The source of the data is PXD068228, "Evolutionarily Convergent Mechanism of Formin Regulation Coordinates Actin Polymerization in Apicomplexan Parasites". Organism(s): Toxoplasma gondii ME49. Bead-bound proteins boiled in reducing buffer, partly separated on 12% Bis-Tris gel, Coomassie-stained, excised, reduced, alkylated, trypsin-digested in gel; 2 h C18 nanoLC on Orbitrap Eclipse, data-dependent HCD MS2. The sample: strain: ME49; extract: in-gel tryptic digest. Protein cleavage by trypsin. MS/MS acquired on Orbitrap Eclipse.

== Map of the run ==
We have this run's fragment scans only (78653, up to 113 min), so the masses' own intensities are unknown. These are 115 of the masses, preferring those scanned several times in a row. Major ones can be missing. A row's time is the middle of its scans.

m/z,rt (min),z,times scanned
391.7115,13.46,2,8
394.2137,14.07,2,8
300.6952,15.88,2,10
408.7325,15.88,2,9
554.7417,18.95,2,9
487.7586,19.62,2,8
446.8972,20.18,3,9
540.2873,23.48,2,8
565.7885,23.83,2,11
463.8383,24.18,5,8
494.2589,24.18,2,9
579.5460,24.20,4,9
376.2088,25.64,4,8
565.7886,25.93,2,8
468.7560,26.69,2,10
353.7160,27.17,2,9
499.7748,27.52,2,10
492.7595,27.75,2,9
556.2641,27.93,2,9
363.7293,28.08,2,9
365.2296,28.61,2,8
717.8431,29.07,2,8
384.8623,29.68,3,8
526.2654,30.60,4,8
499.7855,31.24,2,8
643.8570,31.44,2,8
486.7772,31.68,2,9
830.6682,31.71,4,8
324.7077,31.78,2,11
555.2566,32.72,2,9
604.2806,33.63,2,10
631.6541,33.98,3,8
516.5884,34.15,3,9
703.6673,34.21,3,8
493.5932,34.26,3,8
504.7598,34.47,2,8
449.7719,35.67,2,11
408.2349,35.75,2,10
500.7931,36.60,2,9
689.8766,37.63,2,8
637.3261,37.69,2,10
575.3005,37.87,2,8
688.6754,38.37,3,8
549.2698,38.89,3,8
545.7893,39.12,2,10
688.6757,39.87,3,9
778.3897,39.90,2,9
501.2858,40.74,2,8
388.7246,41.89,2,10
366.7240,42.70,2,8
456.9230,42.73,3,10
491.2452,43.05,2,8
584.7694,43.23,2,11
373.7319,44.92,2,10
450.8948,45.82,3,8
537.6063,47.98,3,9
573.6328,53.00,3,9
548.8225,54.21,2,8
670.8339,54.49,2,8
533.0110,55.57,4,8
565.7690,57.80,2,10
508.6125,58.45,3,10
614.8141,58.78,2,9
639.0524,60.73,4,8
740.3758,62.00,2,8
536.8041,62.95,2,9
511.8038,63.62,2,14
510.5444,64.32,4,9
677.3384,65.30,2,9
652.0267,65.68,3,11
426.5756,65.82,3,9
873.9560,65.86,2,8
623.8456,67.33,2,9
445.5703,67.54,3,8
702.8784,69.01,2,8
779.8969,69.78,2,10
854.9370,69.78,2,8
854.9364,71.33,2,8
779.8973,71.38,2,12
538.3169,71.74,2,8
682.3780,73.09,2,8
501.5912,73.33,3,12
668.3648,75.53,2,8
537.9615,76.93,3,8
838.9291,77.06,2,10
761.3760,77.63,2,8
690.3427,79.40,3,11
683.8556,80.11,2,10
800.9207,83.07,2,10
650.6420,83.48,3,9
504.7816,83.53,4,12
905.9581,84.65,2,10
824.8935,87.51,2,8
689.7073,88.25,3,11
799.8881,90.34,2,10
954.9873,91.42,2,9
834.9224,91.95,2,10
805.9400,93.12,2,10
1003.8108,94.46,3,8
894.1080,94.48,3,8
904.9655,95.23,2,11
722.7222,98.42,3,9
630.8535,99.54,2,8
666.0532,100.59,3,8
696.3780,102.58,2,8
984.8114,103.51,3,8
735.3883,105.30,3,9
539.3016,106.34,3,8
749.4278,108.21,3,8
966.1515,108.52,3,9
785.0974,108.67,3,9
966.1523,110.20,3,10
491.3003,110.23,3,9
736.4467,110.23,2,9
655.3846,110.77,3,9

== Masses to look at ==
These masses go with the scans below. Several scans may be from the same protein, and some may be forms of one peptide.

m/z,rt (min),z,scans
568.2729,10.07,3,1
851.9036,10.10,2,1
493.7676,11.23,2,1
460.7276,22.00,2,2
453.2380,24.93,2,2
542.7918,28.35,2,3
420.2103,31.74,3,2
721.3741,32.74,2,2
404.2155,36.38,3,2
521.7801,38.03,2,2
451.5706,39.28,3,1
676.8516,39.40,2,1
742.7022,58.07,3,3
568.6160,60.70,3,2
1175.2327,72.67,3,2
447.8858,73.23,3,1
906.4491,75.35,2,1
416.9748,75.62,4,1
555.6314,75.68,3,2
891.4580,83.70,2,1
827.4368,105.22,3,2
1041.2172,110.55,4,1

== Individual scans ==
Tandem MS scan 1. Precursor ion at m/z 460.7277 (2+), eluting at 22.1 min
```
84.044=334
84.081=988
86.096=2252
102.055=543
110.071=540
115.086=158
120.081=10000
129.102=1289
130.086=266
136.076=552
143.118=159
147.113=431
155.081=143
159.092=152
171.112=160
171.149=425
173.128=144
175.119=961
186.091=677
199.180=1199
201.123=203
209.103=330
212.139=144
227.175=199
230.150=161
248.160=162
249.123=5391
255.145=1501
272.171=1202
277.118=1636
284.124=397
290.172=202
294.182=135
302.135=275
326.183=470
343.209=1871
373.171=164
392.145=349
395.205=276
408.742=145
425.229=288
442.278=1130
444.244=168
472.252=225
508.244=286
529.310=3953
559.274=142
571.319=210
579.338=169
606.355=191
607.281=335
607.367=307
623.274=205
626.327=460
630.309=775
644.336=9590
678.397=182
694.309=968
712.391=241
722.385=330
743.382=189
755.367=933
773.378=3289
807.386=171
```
What each peak is:
* 175.119 = y1 +R
* 272.171 = y2 +P
* 343.209 = y3 +A
* 442.278 = y4 +V
* 529.310 = y5 +S
* 644.336 = y6 +D
* 773.378 = y7 +E
* 277.118 = b2 +FE
* 392.145 = b3 +D
* 255.145 = y2-NH3
* 326.183 = y3-NH3
* 626.327 = y6-H2O
* 755.367 = y7-H2O
* 249.123 = a2
* 143.118 = VA-CO internal
* 171.112 = VA internal
* 284.124 = DSV-H2O internal
* 302.135 = DSV internal
* 373.171 = DSVA internal
* 84.044 = immonium E-H2O
* 102.055 = immonium E
* 120.081 = immonium F
Ranking:
  FEDSVAPR, probability 99%
Source protein: Corepressor complex CRC230 (CRC230, S8EVD3)

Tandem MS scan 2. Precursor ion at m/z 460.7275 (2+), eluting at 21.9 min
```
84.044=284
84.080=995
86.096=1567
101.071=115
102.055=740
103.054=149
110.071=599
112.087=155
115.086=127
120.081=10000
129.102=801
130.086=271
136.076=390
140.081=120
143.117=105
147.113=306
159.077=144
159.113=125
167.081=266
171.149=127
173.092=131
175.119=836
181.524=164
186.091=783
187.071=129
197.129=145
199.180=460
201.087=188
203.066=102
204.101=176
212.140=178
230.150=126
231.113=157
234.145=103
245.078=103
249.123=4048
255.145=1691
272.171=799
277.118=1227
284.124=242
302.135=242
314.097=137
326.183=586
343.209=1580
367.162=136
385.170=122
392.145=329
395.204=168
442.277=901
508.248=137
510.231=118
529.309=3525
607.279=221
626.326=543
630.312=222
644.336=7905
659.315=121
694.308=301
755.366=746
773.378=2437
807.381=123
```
Same precursor as scan 1 and at about the same time. The peaks in common include that scan's b3, y1, y2, y3, y4, y5, y6 and y7.
What each peak is:
* 175.119 = y1 +R
* 272.171 = y2 +P
* 343.209 = y3 +A
* 442.277 = y4 +V
* 529.309 = y5 +S
* 644.336 = y6 +D
* 773.378 = y7 +E
* 277.118 = b2 +FE
* 392.145 = b3 +D
* 255.145 = y2-NH3
* 326.183 = y3-NH3
* 626.326 = y6-H2O
* 755.366 = y7-H2O
* 249.123 = a2
* 203.066 = DS internal
* 245.078 = ED internal
* 284.124 = DSV-H2O internal
* 302.135 = DSV internal
* 84.044 = immonium E-H2O
* 102.055 = immonium E
* 112.087 = immonium R-NH3
* 120.081 = immonium F
Ranking:
  FEDSVAPR, probability 99%
Source protein: Corepressor complex CRC230 (CRC230, S8EVD3)

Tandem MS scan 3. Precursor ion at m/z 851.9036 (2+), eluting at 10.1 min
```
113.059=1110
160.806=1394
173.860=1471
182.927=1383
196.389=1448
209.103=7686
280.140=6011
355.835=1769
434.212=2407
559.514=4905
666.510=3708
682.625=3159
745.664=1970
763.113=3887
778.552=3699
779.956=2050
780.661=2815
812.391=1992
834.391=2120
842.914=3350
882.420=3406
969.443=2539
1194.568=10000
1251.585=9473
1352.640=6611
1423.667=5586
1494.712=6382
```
What each peak is:
* 882.420 = y9
* 969.443 = y10 +S
* 1194.568 = y13 +PGA
* 1251.585 = y14 +G
* 1352.640 = y15 +T
* 1423.667 = y16 +A
* 1494.712 = y17 +A
* 209.103 = b2 +AH
* 280.140 = b3 +A
* 434.212 = b5-H2O
* 842.914 = precursor-H2O²⁺
Ranking:
  AHAATGPGASGAGNAHAER, probability 90%
Source protein: Corepressor complex CRC230 (CRC230, S8EVD3)

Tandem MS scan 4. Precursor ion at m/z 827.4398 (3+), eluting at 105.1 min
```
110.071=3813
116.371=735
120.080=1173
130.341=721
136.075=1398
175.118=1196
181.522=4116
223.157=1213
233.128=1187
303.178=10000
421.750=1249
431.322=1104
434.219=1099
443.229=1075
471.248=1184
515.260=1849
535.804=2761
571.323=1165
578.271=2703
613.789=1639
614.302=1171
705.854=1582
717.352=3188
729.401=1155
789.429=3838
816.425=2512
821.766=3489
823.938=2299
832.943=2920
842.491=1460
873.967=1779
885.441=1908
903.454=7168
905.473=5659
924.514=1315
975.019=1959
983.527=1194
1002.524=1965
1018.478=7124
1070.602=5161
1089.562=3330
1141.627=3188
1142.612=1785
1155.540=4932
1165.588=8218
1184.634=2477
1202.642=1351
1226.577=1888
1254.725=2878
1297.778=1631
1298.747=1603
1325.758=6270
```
What each peak is:
* 175.118 = y1 +R
* 303.178 = y2 +Q
* 515.260 = y4 +PD
* 717.352 = y6 +TT
* 816.425 = y7 +V
* 903.454 = y8 +S
* 1018.478 = y9 +D
* 1155.540 = y10 +H
* 578.271 = y10²⁺
* 1226.577 = y11 +A
* 613.789 = y11²⁺
* 705.854 = y13²⁺ +AL
* 729.401 = b6
* 842.491 = b7 +L
* 421.750 = b7²⁺
* 1070.602 = b9 +LD
* 535.804 = b9²⁺
* 1141.627 = b10 +A
* 571.323 = b10²⁺
* 1254.725 = b11 +L
* 1325.758 = b12 +A
* 789.429 = b14²⁺ +HD
* 832.943 = b15²⁺ +S
* 983.527 = b18²⁺ +VTT
* 1089.562 = b20²⁺ +PD
* 885.441 = y8-H2O
* 443.229 = y8-H2O²⁺
* 823.938 = b15-H2O²⁺
* 873.967 = b16-NH3²⁺
* 975.019 = b18-NH3²⁺
* 821.766 = precursor-NH3³⁺
* 110.071 = immonium H
* 120.080 = immonium F
Ranking:
  RPTLFNLLDALAHDSVTTPDQR, probability 90%
Source protein: Corepressor complex CRC230 (CRC230, S8EVD3)

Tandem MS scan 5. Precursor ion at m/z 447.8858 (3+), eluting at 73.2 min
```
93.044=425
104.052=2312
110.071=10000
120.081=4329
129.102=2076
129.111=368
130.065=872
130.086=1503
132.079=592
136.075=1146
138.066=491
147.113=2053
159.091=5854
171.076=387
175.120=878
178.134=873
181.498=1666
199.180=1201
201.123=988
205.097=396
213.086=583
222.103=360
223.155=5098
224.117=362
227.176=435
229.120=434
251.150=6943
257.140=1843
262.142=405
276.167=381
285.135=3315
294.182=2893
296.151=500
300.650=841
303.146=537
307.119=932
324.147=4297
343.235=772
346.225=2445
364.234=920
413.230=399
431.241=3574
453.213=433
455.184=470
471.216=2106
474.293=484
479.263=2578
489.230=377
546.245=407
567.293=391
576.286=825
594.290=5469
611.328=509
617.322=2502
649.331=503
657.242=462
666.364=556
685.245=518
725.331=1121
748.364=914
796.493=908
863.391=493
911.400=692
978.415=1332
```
What each peak is:
* 147.113 = y1 +K
* 294.182 = y2 +F
* 431.241 = y3 +H
* 617.322 = y4 +W
* 748.364 = y5 +M
* 863.391 = y6 +D
* 978.415 = y7 +D
* 251.150 = b2 +HL
* 364.234 = b3 +L
* 479.263 = b4 +D
* 594.290 = b5 +D
* 725.331 = b6 +M
* 911.400 = b7 +W
* 129.102 = y1-H2O
* 130.086 = y1-NH3
* 413.230 = y3-H2O
* 300.650 = y4-NH3²⁺
* 346.225 = b3-H2O
* 576.286 = b5-H2O
* 223.155 = a2
* 199.180 = LL-CO internal
* 201.123 = LD-CO internal
* 227.176 = LL internal
* 229.120 = LD internal
* 257.140 = HF-CO internal
* 285.135 = HF internal
* 296.151 = WH-CO internal
* 324.147 = WH internal
* 455.184 = MWH internal
* 471.216 = WHF internal
* 104.052 = immonium M
* 110.071 = immonium H
* 120.081 = immonium F
* 159.091 = immonium W
Ranking:
  HLLDDMWHFK, probability 99%
Source protein: Corepressor complex CRC230 (CRC230, S8EVD3)

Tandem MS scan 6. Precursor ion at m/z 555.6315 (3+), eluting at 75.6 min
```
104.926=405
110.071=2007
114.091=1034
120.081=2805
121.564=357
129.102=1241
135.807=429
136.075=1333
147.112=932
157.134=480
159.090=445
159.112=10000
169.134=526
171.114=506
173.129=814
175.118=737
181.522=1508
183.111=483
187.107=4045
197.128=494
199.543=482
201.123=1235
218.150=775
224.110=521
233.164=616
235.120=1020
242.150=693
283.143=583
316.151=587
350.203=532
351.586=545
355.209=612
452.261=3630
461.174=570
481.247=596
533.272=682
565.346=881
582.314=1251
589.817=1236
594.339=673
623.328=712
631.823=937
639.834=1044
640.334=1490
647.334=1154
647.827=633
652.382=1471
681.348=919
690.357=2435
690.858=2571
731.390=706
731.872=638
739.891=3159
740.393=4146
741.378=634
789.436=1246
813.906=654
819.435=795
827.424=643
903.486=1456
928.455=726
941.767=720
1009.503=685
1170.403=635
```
What each peak is:
* 147.112 = y1 +K
* 218.150 = y2 +A
* 355.209 = y3 +H
* 452.261 = y4 +P
* 565.346 = y5 +L
* 652.382 = y6 +S
* 789.436 = y7 +H
* 903.486 = y8 +N
* 582.314 = y10²⁺ +FL
* 639.834 = y11²⁺ +D
* 690.357 = y12²⁺ +T
* 739.891 = y13²⁺ +V
* 187.107 = b2 +SV
* 129.102 = y1-H2O
* 201.123 = y2-NH3
* 681.348 = y12-H2O²⁺
* 647.334 = b12-NH3²⁺
* 159.112 = a2
* 235.120 = PH internal
* 316.151 = VTD internal
* 110.071 = immonium H
* 120.081 = immonium F
* 640.334 = y11²⁺ M+1
* 690.858 = y12²⁺ M+1
* 740.393 = y13²⁺ M+1
Ranking:
  SVVTDFLNHSLPHAK, probability 99%
Source protein: Corepressor complex CRC230 (CRC230, S8EVD3)

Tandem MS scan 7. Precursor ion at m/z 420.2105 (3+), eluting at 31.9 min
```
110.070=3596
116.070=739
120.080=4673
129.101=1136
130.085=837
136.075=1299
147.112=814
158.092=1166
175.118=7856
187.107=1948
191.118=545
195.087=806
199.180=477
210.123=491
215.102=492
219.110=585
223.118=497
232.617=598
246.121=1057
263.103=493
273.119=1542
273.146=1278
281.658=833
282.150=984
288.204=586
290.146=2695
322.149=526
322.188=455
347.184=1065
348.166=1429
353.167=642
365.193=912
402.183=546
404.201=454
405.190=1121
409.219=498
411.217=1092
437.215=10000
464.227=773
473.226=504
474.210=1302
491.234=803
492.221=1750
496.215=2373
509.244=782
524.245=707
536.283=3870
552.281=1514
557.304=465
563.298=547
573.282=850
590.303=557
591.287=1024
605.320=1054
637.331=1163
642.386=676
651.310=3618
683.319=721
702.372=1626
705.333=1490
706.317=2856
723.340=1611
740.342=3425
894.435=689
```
What each peak is:
* 175.118 = y1 +R
* 290.146 = y2 +D
* 437.215 = y3 +F
* 219.110 = y3²⁺
* 536.283 = y4 +V
* 651.310 = y5 +D
* 894.435 = y8 +GSV
* 365.193 = b3 +QVH
* 509.244 = b5 +GS
* 723.340 = b7 +VD
* 158.092 = y1-NH3
* 273.119 = y2-NH3
* 210.123 = b2-H2O
* 347.184 = b3-H2O
* 348.166 = b3-NH3
* 404.201 = b4-H2O
* 405.190 = b4-NH3
* 491.234 = b5-H2O
* 492.221 = b5-NH3
* 246.121 = b5-H2O²⁺
* 590.303 = b6-H2O
* 591.287 = b6-NH3
* 705.333 = b7-H2O
* 706.317 = b7-NH3
* 353.167 = b7-H2O²⁺
* 187.107 = SV internal
* 195.087 = HG internal
* 215.102 = VD internal
* 263.103 = FD internal
* 110.070 = immonium H
* 120.080 = immonium F
Ranking:
  QVHGSVDVFDR, probability 99%
Source protein: Corepressor complex CRC230 (CRC230, S8EVD3)

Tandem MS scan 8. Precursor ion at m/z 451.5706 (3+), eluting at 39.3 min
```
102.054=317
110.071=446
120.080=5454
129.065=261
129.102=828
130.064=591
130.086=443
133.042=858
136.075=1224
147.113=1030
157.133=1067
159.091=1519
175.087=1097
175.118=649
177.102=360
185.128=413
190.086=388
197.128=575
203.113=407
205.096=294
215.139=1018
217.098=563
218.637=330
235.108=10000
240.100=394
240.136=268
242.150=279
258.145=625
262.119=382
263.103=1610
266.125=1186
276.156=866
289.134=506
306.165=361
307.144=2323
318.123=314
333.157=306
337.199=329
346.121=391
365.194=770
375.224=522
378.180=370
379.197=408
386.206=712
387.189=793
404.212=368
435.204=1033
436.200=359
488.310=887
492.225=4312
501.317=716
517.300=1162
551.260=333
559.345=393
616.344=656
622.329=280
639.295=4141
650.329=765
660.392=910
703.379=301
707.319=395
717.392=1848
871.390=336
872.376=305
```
What each peak is:
* 147.113 = y1 +K
* 276.156 = y2 +E
* 404.212 = y3 +Q
* 517.300 = y4 +I
* 703.379 = y5 +W
* 129.065 = b2 +GA
* 266.125 = b3 +H
* 365.194 = b4 +V
* 650.329 = b7 +VGE
* 129.102 = y1-H2O
* 130.086 = y1-NH3
* 258.145 = y2-H2O
* 386.206 = y3-H2O
* 387.189 = y3-NH3
* 337.199 = a4
* 622.329 = a7
* 102.054 = immonium E
* 110.071 = immonium H
* 159.091 = immonium W
Ranking:
  GAHVVGEWIQEK, probability 99%
Source protein: Corepressor complex CRC230 (CRC230, S8EVD3)
Probably co-isolated: DFFGGAC(cam)K (2+, m/z 451.20): b2 263.103, y2 307.144, y3 378.180, y4 435.204, y5 492.225, y6 639.295

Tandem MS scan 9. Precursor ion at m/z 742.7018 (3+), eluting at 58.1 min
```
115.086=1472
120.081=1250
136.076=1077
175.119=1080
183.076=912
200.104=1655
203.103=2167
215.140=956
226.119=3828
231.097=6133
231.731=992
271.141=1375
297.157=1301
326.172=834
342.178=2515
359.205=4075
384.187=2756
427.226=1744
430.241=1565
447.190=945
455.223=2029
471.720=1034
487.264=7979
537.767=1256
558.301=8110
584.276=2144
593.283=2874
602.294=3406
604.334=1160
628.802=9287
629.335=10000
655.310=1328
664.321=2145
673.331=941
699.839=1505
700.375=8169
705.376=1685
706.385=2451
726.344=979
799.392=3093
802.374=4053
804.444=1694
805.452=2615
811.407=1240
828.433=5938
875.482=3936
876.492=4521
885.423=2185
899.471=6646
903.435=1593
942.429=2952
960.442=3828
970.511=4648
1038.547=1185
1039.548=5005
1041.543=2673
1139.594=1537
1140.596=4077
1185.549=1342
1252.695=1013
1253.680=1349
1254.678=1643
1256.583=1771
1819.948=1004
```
What each peak is:
* 175.119 = y1 +R
* 359.205 = y3 +PS
* 430.241 = y4 +A
* 487.264 = y5 +G
* 558.301 = y6 +A
* 629.335 = y7 +A
* 700.375 = y8 +A
* 828.433 = y9 +Q
* 899.471 = y10 +A
* 970.511 = y11 +A
* 1041.543 = y12 +A
* 384.187 = b4
* 455.223 = b5 +A
* 602.294 = b6 +F
* 673.331 = b7 +A
* 802.374 = b8 +E
* 960.442 = b10 +TG
* 1185.549 = b12 +PQ
* 1256.583 = b13 +A
* 342.178 = y3-NH3
* 271.141 = y6-NH3²⁺
* 811.407 = y9-NH3
* 942.429 = b10-H2O
* 200.104 = QA internal
* 226.119 = PQ internal
* 297.157 = PQA internal
* 120.081 = immonium F
Ranking:
  APSQAFAETGPQAAAQAAAGAPSR, probability 85%
  PASQAFAETGPQAAAQAAAGAPSR, probability 10%
The peaks leave doubt about the order of one residue pair.
Source protein: Corepressor complex CRC230 (CRC230, S8EVD3)
Probably co-isolated: TELTYAVTSEQIK (2+, m/z 741.89): b2 231.097, y5 604.334, y6 705.376, y7 804.444, y8 875.482, y9 1038.547, y10 1139.594

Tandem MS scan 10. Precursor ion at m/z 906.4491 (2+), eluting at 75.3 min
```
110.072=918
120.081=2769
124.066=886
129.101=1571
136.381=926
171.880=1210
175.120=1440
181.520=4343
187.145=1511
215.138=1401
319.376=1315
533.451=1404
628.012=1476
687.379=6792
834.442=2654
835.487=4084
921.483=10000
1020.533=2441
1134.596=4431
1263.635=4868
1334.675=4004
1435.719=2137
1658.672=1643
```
What each peak is:
* 175.120 = y1 +R
* 687.379 = y6
* 834.442 = y7 +F
* 921.483 = y8 +S
* 1134.596 = y10 +NV
* 1263.635 = y11 +E
* 1334.675 = y12 +A
* 1435.719 = y13 +T
* 120.081 = immonium F
Ranking:
  AASFTAENVSFPQSLSR, probability 99%
Source protein: Corepressor complex CRC230 (CRC230, S8EVD3)

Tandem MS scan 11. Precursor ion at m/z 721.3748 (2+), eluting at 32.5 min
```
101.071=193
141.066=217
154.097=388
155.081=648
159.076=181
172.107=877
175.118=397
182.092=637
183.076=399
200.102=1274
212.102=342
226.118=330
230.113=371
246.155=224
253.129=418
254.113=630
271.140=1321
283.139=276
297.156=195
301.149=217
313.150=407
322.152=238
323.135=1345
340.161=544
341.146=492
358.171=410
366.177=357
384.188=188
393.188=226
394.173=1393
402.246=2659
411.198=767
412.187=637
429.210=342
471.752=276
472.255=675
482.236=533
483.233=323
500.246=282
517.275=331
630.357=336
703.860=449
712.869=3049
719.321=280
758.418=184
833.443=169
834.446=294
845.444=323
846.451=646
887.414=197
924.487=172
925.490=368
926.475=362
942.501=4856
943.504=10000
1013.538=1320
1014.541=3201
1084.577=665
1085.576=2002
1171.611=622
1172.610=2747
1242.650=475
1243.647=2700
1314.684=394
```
What each peak is:
* 175.118 = y1 +R
* 246.155 = y2 +A
* 402.246 = y4 +GV
* 517.275 = y5 +D
* 630.357 = y6 +I
* 758.418 = y7 +Q
* 845.444 = y8 +S
* 942.501 = y9 +P
* 471.752 = y9²⁺
* 1013.538 = y10 +A
* 1084.577 = y11 +A
* 1171.611 = y12 +S
* 1242.650 = y13 +A
* 200.102 = b2 +QA
* 271.140 = b3 +A
* 358.171 = b4 +S
* 429.210 = b5 +A
* 500.246 = b6 +A
* 925.490 = b10
* 924.487 = y9-H2O
* 182.092 = b2-H2O
* 183.076 = b2-NH3
* 253.129 = b3-H2O
* 254.113 = b3-NH3
* 340.161 = b4-H2O
* 341.146 = b4-NH3
* 411.198 = b5-H2O
* 412.187 = b5-NH3
* 482.236 = b6-H2O
* 101.071 = a1
* 172.107 = a2
* 712.869 = precursor-NH3²⁺
* 141.066 = AS-H2O internal
* 159.076 = AS internal
* 212.102 = AAS-H2O internal
* 230.113 = AAS internal
* 301.149 = AASA internal
* 313.150 = PSQ internal
* 384.188 = APSQ internal
Ranking:
  QAASAAPSQIDGVAR, probability 99%
Source protein: Corepressor complex CRC230 (CRC230, S8EVD3)

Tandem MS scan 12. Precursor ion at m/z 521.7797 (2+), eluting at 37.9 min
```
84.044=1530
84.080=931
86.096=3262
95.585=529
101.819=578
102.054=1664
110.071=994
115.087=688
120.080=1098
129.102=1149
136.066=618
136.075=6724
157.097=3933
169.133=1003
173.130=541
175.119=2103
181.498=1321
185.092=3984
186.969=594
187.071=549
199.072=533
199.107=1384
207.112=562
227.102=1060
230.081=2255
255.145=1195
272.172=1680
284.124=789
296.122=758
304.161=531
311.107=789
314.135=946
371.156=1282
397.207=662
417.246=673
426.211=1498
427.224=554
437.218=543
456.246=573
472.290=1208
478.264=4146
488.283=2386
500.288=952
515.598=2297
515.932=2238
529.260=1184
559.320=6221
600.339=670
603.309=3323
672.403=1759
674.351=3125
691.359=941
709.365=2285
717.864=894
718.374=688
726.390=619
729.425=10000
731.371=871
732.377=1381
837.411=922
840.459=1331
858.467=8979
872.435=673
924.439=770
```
What each peak is:
* 175.119 = y1 +R
* 272.172 = y2 +P
* 472.290 = y4 +SI
* 559.320 = y5 +S
* 672.403 = y6 +L
* 729.425 = y7 +G
* 858.467 = y8 +E
* 478.264 = y9²⁺ +P
* 185.092 = b2 +SP
* 314.135 = b3 +E
* 371.156 = b4 +G
* 255.145 = y2-NH3
* 840.459 = y8-H2O
* 296.122 = b3-H2O
* 157.097 = a2
* 187.071 = EG internal
* 199.107 = PE-CO internal
* 227.102 = PE internal
* 284.124 = PEG internal
* 397.207 = PEGL internal
* 84.044 = immonium E-H2O
* 86.096 = immonium L/I
* 102.054 = immonium E
Ranking:
  SPEGLSSIPR, probability 99%
Source protein: Corepressor complex CRC230 (CRC230, S8EVD3)

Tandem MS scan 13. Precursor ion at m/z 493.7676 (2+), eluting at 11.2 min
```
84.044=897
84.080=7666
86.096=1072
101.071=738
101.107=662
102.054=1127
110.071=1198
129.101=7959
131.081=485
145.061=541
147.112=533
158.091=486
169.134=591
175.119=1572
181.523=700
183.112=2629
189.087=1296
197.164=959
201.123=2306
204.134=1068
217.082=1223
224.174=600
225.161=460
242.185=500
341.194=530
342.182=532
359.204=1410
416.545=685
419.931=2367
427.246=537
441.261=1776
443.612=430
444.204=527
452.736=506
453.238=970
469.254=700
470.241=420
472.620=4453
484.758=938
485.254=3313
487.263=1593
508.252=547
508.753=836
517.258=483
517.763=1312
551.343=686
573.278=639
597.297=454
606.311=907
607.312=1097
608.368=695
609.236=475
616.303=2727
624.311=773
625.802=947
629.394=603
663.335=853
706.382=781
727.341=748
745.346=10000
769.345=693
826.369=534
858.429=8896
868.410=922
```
What each peak is:
* 175.119 = y1 +R
* 359.204 = y3 +PS
* 487.263 = y4 +Q
* 616.303 = y5 +E
* 745.346 = y6 +E
* 858.429 = y7 +L
* 242.185 = b2 +KL
* 158.091 = y1-NH3
* 341.194 = y3-H2O
* 469.254 = y4-H2O
* 727.341 = y6-H2O
* 224.174 = b2-H2O
* 225.161 = b2-NH3
* 101.107 = a1
* 484.758 = precursor-H2O²⁺
* 485.254 = precursor-NH3²⁺
* 84.044 = immonium E-H2O
* 84.080 = immonium K-NH3
* 86.096 = immonium L/I
* 101.071 = immonium Q
* 102.054 = immonium E
Ranking:
  KLEEQPSR, probability 99%
Source protein: Corepressor complex CRC230 (CRC230, S8EVD3)

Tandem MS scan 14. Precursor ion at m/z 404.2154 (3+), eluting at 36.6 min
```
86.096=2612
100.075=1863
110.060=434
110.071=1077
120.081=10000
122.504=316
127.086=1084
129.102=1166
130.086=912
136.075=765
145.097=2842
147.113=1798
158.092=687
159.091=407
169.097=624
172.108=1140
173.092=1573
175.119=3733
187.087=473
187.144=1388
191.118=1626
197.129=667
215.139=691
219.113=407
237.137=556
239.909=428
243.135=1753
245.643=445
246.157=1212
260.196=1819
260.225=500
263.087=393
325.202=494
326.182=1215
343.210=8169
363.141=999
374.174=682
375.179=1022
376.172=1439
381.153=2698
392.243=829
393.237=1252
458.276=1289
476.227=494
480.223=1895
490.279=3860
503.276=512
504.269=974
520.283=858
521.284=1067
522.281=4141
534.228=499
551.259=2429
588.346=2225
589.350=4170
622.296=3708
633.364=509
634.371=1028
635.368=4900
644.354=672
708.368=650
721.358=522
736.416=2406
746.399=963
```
What each peak is:
* 175.119 = y1 +R
* 246.157 = y2 +A
* 343.210 = y3 +P
* 172.108 = y3²⁺
* 490.279 = y4 +F
* 245.643 = y4²⁺
* 589.350 = y5 +V
* 381.153 = b3 +DQH
* 480.223 = b4 +V
* 551.259 = b5 +A
* 622.296 = b6 +A
* 721.358 = b7 +V
* 158.092 = y1-NH3
* 326.182 = y3-NH3
* 363.141 = b3-H2O
* 534.228 = b5-NH3
* 169.097 = PA internal
* 237.137 = HV internal
* 110.071 = immonium H
* 120.081 = immonium F
Ranking:
  DQHVAAVFPAR, probability 99%
Source protein: Corepressor complex CRC230 (CRC230, S8EVD3)

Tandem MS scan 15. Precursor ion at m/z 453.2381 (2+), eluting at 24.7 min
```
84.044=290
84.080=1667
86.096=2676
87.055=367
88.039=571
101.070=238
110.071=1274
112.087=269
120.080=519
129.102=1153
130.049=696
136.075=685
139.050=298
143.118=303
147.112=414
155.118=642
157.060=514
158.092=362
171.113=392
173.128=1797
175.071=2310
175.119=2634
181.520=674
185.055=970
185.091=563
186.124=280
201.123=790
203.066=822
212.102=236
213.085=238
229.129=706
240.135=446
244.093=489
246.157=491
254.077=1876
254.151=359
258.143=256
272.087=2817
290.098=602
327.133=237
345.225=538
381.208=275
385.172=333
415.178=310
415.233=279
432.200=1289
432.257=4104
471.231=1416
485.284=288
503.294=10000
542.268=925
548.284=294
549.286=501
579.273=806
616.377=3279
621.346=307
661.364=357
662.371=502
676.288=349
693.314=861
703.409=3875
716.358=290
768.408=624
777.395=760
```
What each peak is:
* 175.119 = y1 +R
* 246.157 = y2 +A
* 345.225 = y3 +V
* 432.257 = y4 +S
* 503.294 = y5 +A
* 616.377 = y6 +L
* 703.409 = y7 +S
* 203.066 = b2 +DS
* 290.098 = b3 +S
* 158.092 = y1-NH3
* 229.129 = y2-NH3
* 415.233 = y4-NH3
* 485.284 = y5-H2O
* 185.055 = b2-H2O
* 272.087 = b3-H2O
* 385.172 = b4-H2O
* 88.039 = a1
* 175.071 = a2
* 143.118 = VA-CO internal
* 171.113 = VA internal
* 173.128 = SL-CO internal
* 201.123 = SL internal
* 240.135 = ASV-H2O internal
* 258.143 = ASV internal
* 86.096 = immonium L/I
* 112.087 = immonium R-NH3
Ranking:
  DSSLASVAR, probability 99%
Source protein: Corepressor complex CRC230 (CRC230, S8EVD3)

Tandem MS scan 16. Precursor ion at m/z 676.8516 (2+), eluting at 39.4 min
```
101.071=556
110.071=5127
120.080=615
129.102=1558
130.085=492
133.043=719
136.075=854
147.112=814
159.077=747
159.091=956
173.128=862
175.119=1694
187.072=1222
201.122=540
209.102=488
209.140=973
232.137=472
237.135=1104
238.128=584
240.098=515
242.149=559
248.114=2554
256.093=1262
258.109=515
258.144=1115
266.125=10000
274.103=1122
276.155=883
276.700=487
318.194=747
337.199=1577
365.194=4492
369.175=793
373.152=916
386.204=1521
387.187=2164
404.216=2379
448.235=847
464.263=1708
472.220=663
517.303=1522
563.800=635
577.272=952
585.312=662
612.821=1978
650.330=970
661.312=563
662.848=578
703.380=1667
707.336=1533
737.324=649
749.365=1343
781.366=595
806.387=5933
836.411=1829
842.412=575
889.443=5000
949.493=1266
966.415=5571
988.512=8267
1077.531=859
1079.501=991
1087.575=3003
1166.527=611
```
Same neutral mass as scan 8, in a different charge state and at about the same time. Shared peaks include that scan's b3, b4, b7, y1, y2, y3, y4 and y5.
What each peak is:
* 147.112 = y1 +K
* 276.155 = y2 +E
* 404.216 = y3 +Q
* 517.303 = y4 +I
* 703.380 = y5 +W
* 889.443 = y7 +GE
* 988.512 = y8 +V
* 1087.575 = y9 +V
* 612.821 = y10²⁺ +H
* 266.125 = b3 +GAH
* 365.194 = b4 +V
* 464.263 = b5 +V
* 650.330 = b7 +GE
* 836.411 = b8 +W
* 949.493 = b9 +I
* 129.102 = y1-H2O
* 130.085 = y1-NH3
* 258.144 = y2-H2O
* 386.204 = y3-H2O
* 387.187 = y3-NH3
* 248.114 = b3-H2O
* 101.071 = a2
* 238.128 = a3
* 337.199 = a4
* 159.077 = GE-CO internal
* 187.072 = GE internal
* 209.102 = AH internal
* 209.140 = HV-CO internal
* 237.135 = HV internal
* 240.098 = QE-H2O internal
* 242.149 = IQ internal
* 258.109 = QE internal
* 373.152 = GEW internal
* 472.220 = VGEW internal
* 110.071 = immonium H
* 159.091 = immonium W
Ranking:
  GAHVVGEWIQEK, probability 99%
Source protein: Corepressor complex CRC230 (CRC230, S8EVD3)

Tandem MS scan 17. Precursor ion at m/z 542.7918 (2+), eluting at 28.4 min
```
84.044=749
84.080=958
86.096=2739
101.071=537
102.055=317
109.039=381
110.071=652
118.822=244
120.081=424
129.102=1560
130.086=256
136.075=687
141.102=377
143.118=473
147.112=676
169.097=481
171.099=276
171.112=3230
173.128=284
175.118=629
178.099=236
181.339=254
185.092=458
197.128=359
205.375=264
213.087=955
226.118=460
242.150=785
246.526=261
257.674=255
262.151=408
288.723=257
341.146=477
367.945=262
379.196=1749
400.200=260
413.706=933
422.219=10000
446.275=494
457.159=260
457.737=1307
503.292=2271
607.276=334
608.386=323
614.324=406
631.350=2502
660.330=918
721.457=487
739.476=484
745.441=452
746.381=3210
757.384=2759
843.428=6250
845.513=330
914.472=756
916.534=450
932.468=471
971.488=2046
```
What each peak is:
* 175.118 = y1 +R
* 446.275 = y4 +GLT
* 503.292 = y5 +G
* 631.350 = y6 +Q
* 746.381 = y7 +D
* 843.428 = y8 +P
* 422.219 = y8²⁺
* 914.472 = y9 +A
* 457.737 = y9²⁺
* 971.488 = y10 +G
* 171.112 = b2 +LG
* 242.150 = b3 +A
* 614.324 = y6-NH3
* 413.706 = y8-NH3²⁺
* 143.118 = a2
* 141.102 = AP-CO internal
* 169.097 = AP internal
* 185.092 = PD-CO internal
* 213.087 = PD internal
* 226.118 = GAP internal
* 341.146 = PDQ internal
* 84.044 = immonium Q-NH3
* 86.096 = immonium L/I
* 101.071 = immonium Q
Ranking:
  LGAPDQGGLTR, probability 99%
Source protein: Corepressor complex CRC230 (CRC230, S8EVD3)

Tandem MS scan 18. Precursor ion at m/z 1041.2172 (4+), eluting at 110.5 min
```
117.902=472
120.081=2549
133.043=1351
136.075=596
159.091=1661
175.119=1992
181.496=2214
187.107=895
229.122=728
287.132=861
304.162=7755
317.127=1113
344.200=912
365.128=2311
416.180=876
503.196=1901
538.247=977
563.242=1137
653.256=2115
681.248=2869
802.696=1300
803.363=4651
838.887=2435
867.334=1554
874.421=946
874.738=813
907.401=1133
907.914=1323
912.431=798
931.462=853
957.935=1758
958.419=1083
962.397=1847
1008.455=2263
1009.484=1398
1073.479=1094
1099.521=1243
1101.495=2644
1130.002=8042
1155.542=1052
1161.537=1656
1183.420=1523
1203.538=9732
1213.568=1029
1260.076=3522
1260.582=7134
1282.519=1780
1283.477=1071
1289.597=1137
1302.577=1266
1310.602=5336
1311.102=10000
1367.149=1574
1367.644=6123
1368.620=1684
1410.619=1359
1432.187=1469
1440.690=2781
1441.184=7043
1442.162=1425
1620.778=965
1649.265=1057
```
What each peak is:
* 175.119 = y1 +R
* 304.162 = y2 +E
* 962.397 = y8
* 803.363 = y14²⁺
* 838.887 = y15²⁺ +A
* 907.401 = y16²⁺ +H
* 957.935 = y17²⁺ +T
* 1008.455 = y18²⁺ +T
* 1101.495 = y20²⁺ +GE
* 1130.002 = y21²⁺ +G
* 1203.538 = y22²⁺ +F
* 802.696 = y22³⁺
* 1260.076 = y23²⁺ +L
* 1310.602 = y24²⁺ +T
* 1367.149 = y25²⁺ +L
* 1440.690 = y26²⁺ +F
* 365.128 = b3 +FGC(cam)
* 681.248 = b6 +C(cam)GV
* 867.334 = b7 +W
* 1183.420 = b10 +SND
* 1282.519 = b11 +V
* 1649.265 = b30²⁺
* 287.132 = y2-NH3
* 1432.187 = y26-NH3²⁺
* 653.256 = a6
* 317.127 = C(cam)GV internal
* 416.180 = SNDV internal
* 120.081 = immonium F
* 133.043 = immonium C(cam)
* 159.091 = immonium W
* 1260.582 = y23²⁺ M+1
* 1311.102 = y24²⁺ M+1
* 1441.184 = y26²⁺ M+1
Ranking:
  FGC(cam)C(cam)GVWSNDVFLTLFGGETTHAPGFGREPTEESDER, probability 99%
Source protein: Corepressor complex CRC230 (CRC230, S8EVD3)

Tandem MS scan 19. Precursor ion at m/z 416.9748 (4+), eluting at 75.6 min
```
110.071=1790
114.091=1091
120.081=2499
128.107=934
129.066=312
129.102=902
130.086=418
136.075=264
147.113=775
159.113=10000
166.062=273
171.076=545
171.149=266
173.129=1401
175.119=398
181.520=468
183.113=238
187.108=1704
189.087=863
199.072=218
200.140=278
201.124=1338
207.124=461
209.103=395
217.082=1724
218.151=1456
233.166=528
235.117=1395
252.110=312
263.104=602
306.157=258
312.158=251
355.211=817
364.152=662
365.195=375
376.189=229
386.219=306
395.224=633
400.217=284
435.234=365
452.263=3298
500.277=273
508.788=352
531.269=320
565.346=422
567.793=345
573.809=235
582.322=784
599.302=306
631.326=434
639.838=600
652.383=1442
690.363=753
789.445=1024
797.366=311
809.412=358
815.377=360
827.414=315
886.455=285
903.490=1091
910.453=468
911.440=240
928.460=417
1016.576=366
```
Same neutral mass as scan 6, at another charge and at about the same time. Recurring here: that scan's y4, y5, y6, y7, y8, y10²⁺, y11²⁺ and y12²⁺.
What each peak is:
* 147.113 = y1 +K
* 218.151 = y2 +A
* 355.211 = y3 +H
* 452.263 = y4 +P
* 565.346 = y5 +L
* 652.383 = y6 +S
* 789.445 = y7 +H
* 395.224 = y7²⁺
* 903.490 = y8 +N
* 1016.576 = y9 +L
* 508.788 = y9²⁺
* 582.322 = y10²⁺ +F
* 639.838 = y11²⁺ +D
* 690.363 = y12²⁺ +T
* 187.108 = b2 +SV
* 129.102 = y1-H2O
* 130.086 = y1-NH3
* 200.140 = y2-H2O
* 201.124 = y2-NH3
* 435.234 = y4-NH3
* 386.219 = y7-H2O²⁺
* 886.455 = y8-NH3
* 500.277 = y9-NH3²⁺
* 573.809 = y10-NH3²⁺
* 631.326 = y11-NH3²⁺
* 159.113 = a2
* 189.087 = TD-CO internal
* 199.072 = TD-H2O internal
* 209.103 = HA internal
* 217.082 = TD internal
* 252.110 = NH internal
* 263.104 = DF internal
* 306.157 = PHA internal
* 364.152 = TDF internal
* 365.195 = LNH internal
* 376.189 = DFL internal
* 110.071 = immonium H
* 120.081 = immonium F
Ranking:
  SVVTDFLNHSLPHAK, probability 99%
Source protein: Corepressor complex CRC230 (CRC230, S8EVD3)

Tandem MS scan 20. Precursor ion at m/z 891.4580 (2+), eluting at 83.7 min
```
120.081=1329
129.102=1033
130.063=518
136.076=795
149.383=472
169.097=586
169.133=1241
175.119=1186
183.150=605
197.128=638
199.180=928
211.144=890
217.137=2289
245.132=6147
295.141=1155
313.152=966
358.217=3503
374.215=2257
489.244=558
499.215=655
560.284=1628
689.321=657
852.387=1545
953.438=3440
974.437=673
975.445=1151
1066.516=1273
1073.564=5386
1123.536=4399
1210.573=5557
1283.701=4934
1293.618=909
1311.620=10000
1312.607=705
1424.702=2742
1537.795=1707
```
What each peak is:
* 175.119 = y1 +R
* 374.215 = y3 +AQ
* 489.244 = y4 +D
* 560.284 = y5 +A
* 689.321 = y6 +E
* 852.387 = y7 +Y
* 953.438 = y8 +T
* 1066.516 = y9 +L
* 1123.536 = y10 +G
* 1210.573 = y11 +S
* 1311.620 = y12 +T
* 1424.702 = y13 +I
* 1537.795 = y14 +L
* 245.132 = b2 +LM
* 358.217 = b3 +L
* 1293.618 = y12-H2O
* 217.137 = a2
* 136.076 = immonium Y
Ranking:
  LMLITSGLTYEADAQR, probability 99%
Source protein: Corepressor complex CRC230 (CRC230, S8EVD3)

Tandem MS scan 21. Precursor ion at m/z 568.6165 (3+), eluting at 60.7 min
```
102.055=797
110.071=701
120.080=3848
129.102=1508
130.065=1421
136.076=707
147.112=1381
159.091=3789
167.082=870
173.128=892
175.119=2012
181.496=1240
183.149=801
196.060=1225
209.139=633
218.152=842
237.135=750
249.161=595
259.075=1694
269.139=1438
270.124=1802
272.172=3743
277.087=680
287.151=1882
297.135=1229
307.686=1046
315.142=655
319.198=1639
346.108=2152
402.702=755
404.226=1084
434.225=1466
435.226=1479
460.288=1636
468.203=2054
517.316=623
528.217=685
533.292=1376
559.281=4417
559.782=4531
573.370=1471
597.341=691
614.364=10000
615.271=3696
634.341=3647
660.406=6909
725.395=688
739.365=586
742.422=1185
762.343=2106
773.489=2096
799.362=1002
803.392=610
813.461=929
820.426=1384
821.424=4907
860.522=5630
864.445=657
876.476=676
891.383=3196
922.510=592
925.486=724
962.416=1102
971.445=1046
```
What each peak is:
* 175.119 = y1 +R
* 404.226 = y3 +TQ
* 614.364 = y5 +PL
* 307.686 = y5²⁺
* 742.422 = y6 +Q
* 813.461 = y7 +A
* 237.135 = b2 +HV
* 468.203 = b4 +AC(cam)
* 615.271 = b5 +F
* 762.343 = b6 +F
* 891.383 = b7 +E
* 962.416 = b8 +A
* 597.341 = y5-NH3
* 725.395 = y6-NH3
* 209.139 = a2
* 102.055 = immonium E
* 110.071 = immonium H
* 120.080 = immonium F
Ranking:
  HVAC(cam)FFEAQPLTQR, probability 99%
Source protein: Corepressor complex CRC230 (CRC230, S8EVD3)
Probably co-isolated: QWWTVDTAK (2+, m/z 567.78): y1 147.112, y2 218.152, y3 319.198, y4 434.225, y5 533.292, y6 634.341, y7 820.426

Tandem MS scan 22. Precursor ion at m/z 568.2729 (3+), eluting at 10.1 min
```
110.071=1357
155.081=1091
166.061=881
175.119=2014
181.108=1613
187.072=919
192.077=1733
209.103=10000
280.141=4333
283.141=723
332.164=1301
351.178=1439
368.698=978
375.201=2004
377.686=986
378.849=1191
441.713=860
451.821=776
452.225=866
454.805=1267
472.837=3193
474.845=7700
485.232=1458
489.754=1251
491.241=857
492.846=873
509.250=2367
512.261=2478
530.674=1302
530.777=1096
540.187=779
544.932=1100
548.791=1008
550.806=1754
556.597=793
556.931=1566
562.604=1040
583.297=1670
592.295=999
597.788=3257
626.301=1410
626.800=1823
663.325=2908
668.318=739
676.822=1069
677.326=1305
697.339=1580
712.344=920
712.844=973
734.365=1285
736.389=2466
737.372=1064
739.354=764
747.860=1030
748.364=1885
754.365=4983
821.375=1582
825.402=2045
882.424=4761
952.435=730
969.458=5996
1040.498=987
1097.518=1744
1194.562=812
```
The same neutral mass as scan 3, at another charge and at about the same time. The peaks in common include scan 3's b2, b3, y9, y10 and y13.
What each peak is:
* 175.119 = y1 +R
* 375.201 = y3 +AE
* 512.261 = y4 +H
* 583.297 = y5 +A
* 697.339 = y6 +N
* 754.365 = y7 +G
* 377.686 = y7²⁺
* 825.402 = y8 +A
* 882.424 = y9 +G
* 441.713 = y9²⁺
* 969.458 = y10 +S
* 485.232 = y10²⁺
* 1040.498 = y11 +A
* 1097.518 = y12 +G
* 1194.562 = y13 +P
* 597.788 = y13²⁺
* 626.301 = y14²⁺ +G
* 676.822 = y15²⁺ +T
* 712.344 = y16²⁺ +A
* 747.860 = y17²⁺ +A
* 209.103 = b2 +AH
* 280.141 = b3 +A
* 351.178 = b4 +A
* 452.225 = b5 +T
* 509.250 = b6 +G
* 663.325 = b8 +PG
* 332.164 = b8²⁺
* 734.365 = b9 +A
* 952.435 = y10-NH3
* 668.318 = y15-NH3²⁺
* 739.354 = y17-NH3²⁺
* 491.241 = b6-H2O
* 181.108 = a2
* 562.604 = precursor-NH3³⁺
* 155.081 = GP internal
* 283.141 = GPGA internal
* 110.071 = immonium H
* 626.800 = y14²⁺ M+1
* 677.326 = y15²⁺ M+1
* 712.844 = y16²⁺ M+1
Ranking:
  AHAATGPGASGAGNAHAER, probability 99%
Source protein: Corepressor complex CRC230 (CRC230, S8EVD3)

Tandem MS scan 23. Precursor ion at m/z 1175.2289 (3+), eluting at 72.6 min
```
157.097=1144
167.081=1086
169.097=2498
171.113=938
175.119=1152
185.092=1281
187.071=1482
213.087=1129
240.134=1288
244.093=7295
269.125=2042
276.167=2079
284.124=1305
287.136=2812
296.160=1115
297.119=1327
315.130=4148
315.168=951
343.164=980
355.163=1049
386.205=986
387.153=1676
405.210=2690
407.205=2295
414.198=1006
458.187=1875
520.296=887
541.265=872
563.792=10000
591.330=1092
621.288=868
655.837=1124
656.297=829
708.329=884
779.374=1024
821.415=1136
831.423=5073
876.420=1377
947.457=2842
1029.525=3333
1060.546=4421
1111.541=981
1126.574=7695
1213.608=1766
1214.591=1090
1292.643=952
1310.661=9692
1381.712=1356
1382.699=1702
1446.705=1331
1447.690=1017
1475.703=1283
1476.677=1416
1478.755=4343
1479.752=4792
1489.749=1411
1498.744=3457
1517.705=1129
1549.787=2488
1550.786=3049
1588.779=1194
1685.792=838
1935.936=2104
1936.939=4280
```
What each peak is:
* 175.119 = y1 +R
* 276.167 = y2 +T
* 405.210 = y3 +E
* 621.288 = y5 +TD
* 831.423 = y7 +PL
* 1029.525 = y9 +PT
* 1126.574 = y10 +P
* 563.792 = y10²⁺
* 1213.608 = y11 +S
* 1310.661 = y12 +P
* 655.837 = y12²⁺
* 1381.712 = y13 +A
* 1478.755 = y14 +P
* 1549.787 = y15 +A
* 876.420 = y17²⁺ +SD
* 1935.936 = y19 +PS
* 1060.546 = y21²⁺ +AI
* 187.071 = b2 +AD
* 244.093 = b3 +G
* 315.130 = b4 +A
* 414.198 = b5 +V
* 1588.779 = b17
* 1685.792 = b18 +P
* 407.205 = y7-H2O²⁺
* 1292.643 = y12-H2O
* 297.119 = b4-H2O
* 287.136 = a4
* 386.205 = a5
* 157.097 = PS-CO internal
* 167.081 = PS-H2O internal
* 169.097 = PA internal
* 171.113 = AV internal
* 185.092 = PS internal
* 213.087 = DP internal
* 240.134 = PAA internal
* 284.124 = DPA internal
* 296.160 = PPT internal
* 343.164 = DGAV internal
* 355.163 = DPAA internal
* 387.153 = PSSD internal
* 458.187 = PSSDA internal
* 541.265 = PAATEA internal
* 1479.752 = y14 M+1
* 1550.786 = y15 M+1
* 1936.939 = y19 M+1
Ranking:
  ADGAVDPAATEAPTHAIPSSDAPAPSPPTPLTDETR, probability 99%
Source protein: Corepressor complex CRC230 (CRC230, S8EVD3)

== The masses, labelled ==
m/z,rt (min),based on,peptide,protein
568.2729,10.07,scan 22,AHAATGPGASGAGNAHAER,CRC230
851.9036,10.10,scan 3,AHAATGPGASGAGNAHAER,CRC230
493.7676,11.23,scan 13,KLEEQPSR,CRC230
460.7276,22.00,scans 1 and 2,FEDSVAPR,CRC230
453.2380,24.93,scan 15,DSSLASVAR,CRC230
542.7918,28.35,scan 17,LGAPDQGGLTR,CRC230
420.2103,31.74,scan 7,QVHGSVDVFDR,CRC230
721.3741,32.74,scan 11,QAASAAPSQIDGVAR,CRC230
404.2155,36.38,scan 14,DQHVAAVFPAR,CRC230
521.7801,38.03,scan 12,SPEGLSSIPR,CRC230
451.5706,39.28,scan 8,GAHVVGEWIQEK,CRC230
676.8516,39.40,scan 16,GAHVVGEWIQEK,CRC230
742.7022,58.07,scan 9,APSQAFAETGPQAAAQAAAGAPSR,CRC230
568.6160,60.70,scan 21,HVAC(cam)FFEAQPLTQR,CRC230
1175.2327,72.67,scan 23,ADGAVDPAATEAPTHAIPSSDAPAPSPPTPLTDETR,CRC230
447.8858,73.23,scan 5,HLLDDMWHFK,CRC230
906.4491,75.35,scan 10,AASFTAENVSFPQSLSR,CRC230
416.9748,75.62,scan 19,SVVTDFLNHSLPHAK,CRC230
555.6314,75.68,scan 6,SVVTDFLNHSLPHAK,CRC230
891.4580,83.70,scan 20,LMLITSGLTYEADAQR,CRC230
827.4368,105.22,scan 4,RPTLFNLLDALAHDSVTTPDQR,CRC230
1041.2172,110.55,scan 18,FGC(cam)C(cam)GVWSNDVFLTLFGGETTHAPGFGREPTEESDER,CRC230

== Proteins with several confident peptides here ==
- Scans 1, 2, 3, 4, 5, 6, 7, 8, 9, 10, 11, 12, 13, 14, 15, 16, 17, 18, 19, 20, 21, 22 and 23: 19 peptides of Corepressor complex CRC230 (CRC230, S8EVD3). These scans cover residues 47-63, 197-232, 351-374, 385-406, 411-425, 445-463, 519-561, 584-594, 716-726, 789-825, 830-839, 857-876, 901-926 and 976-989 of its 1916 residues.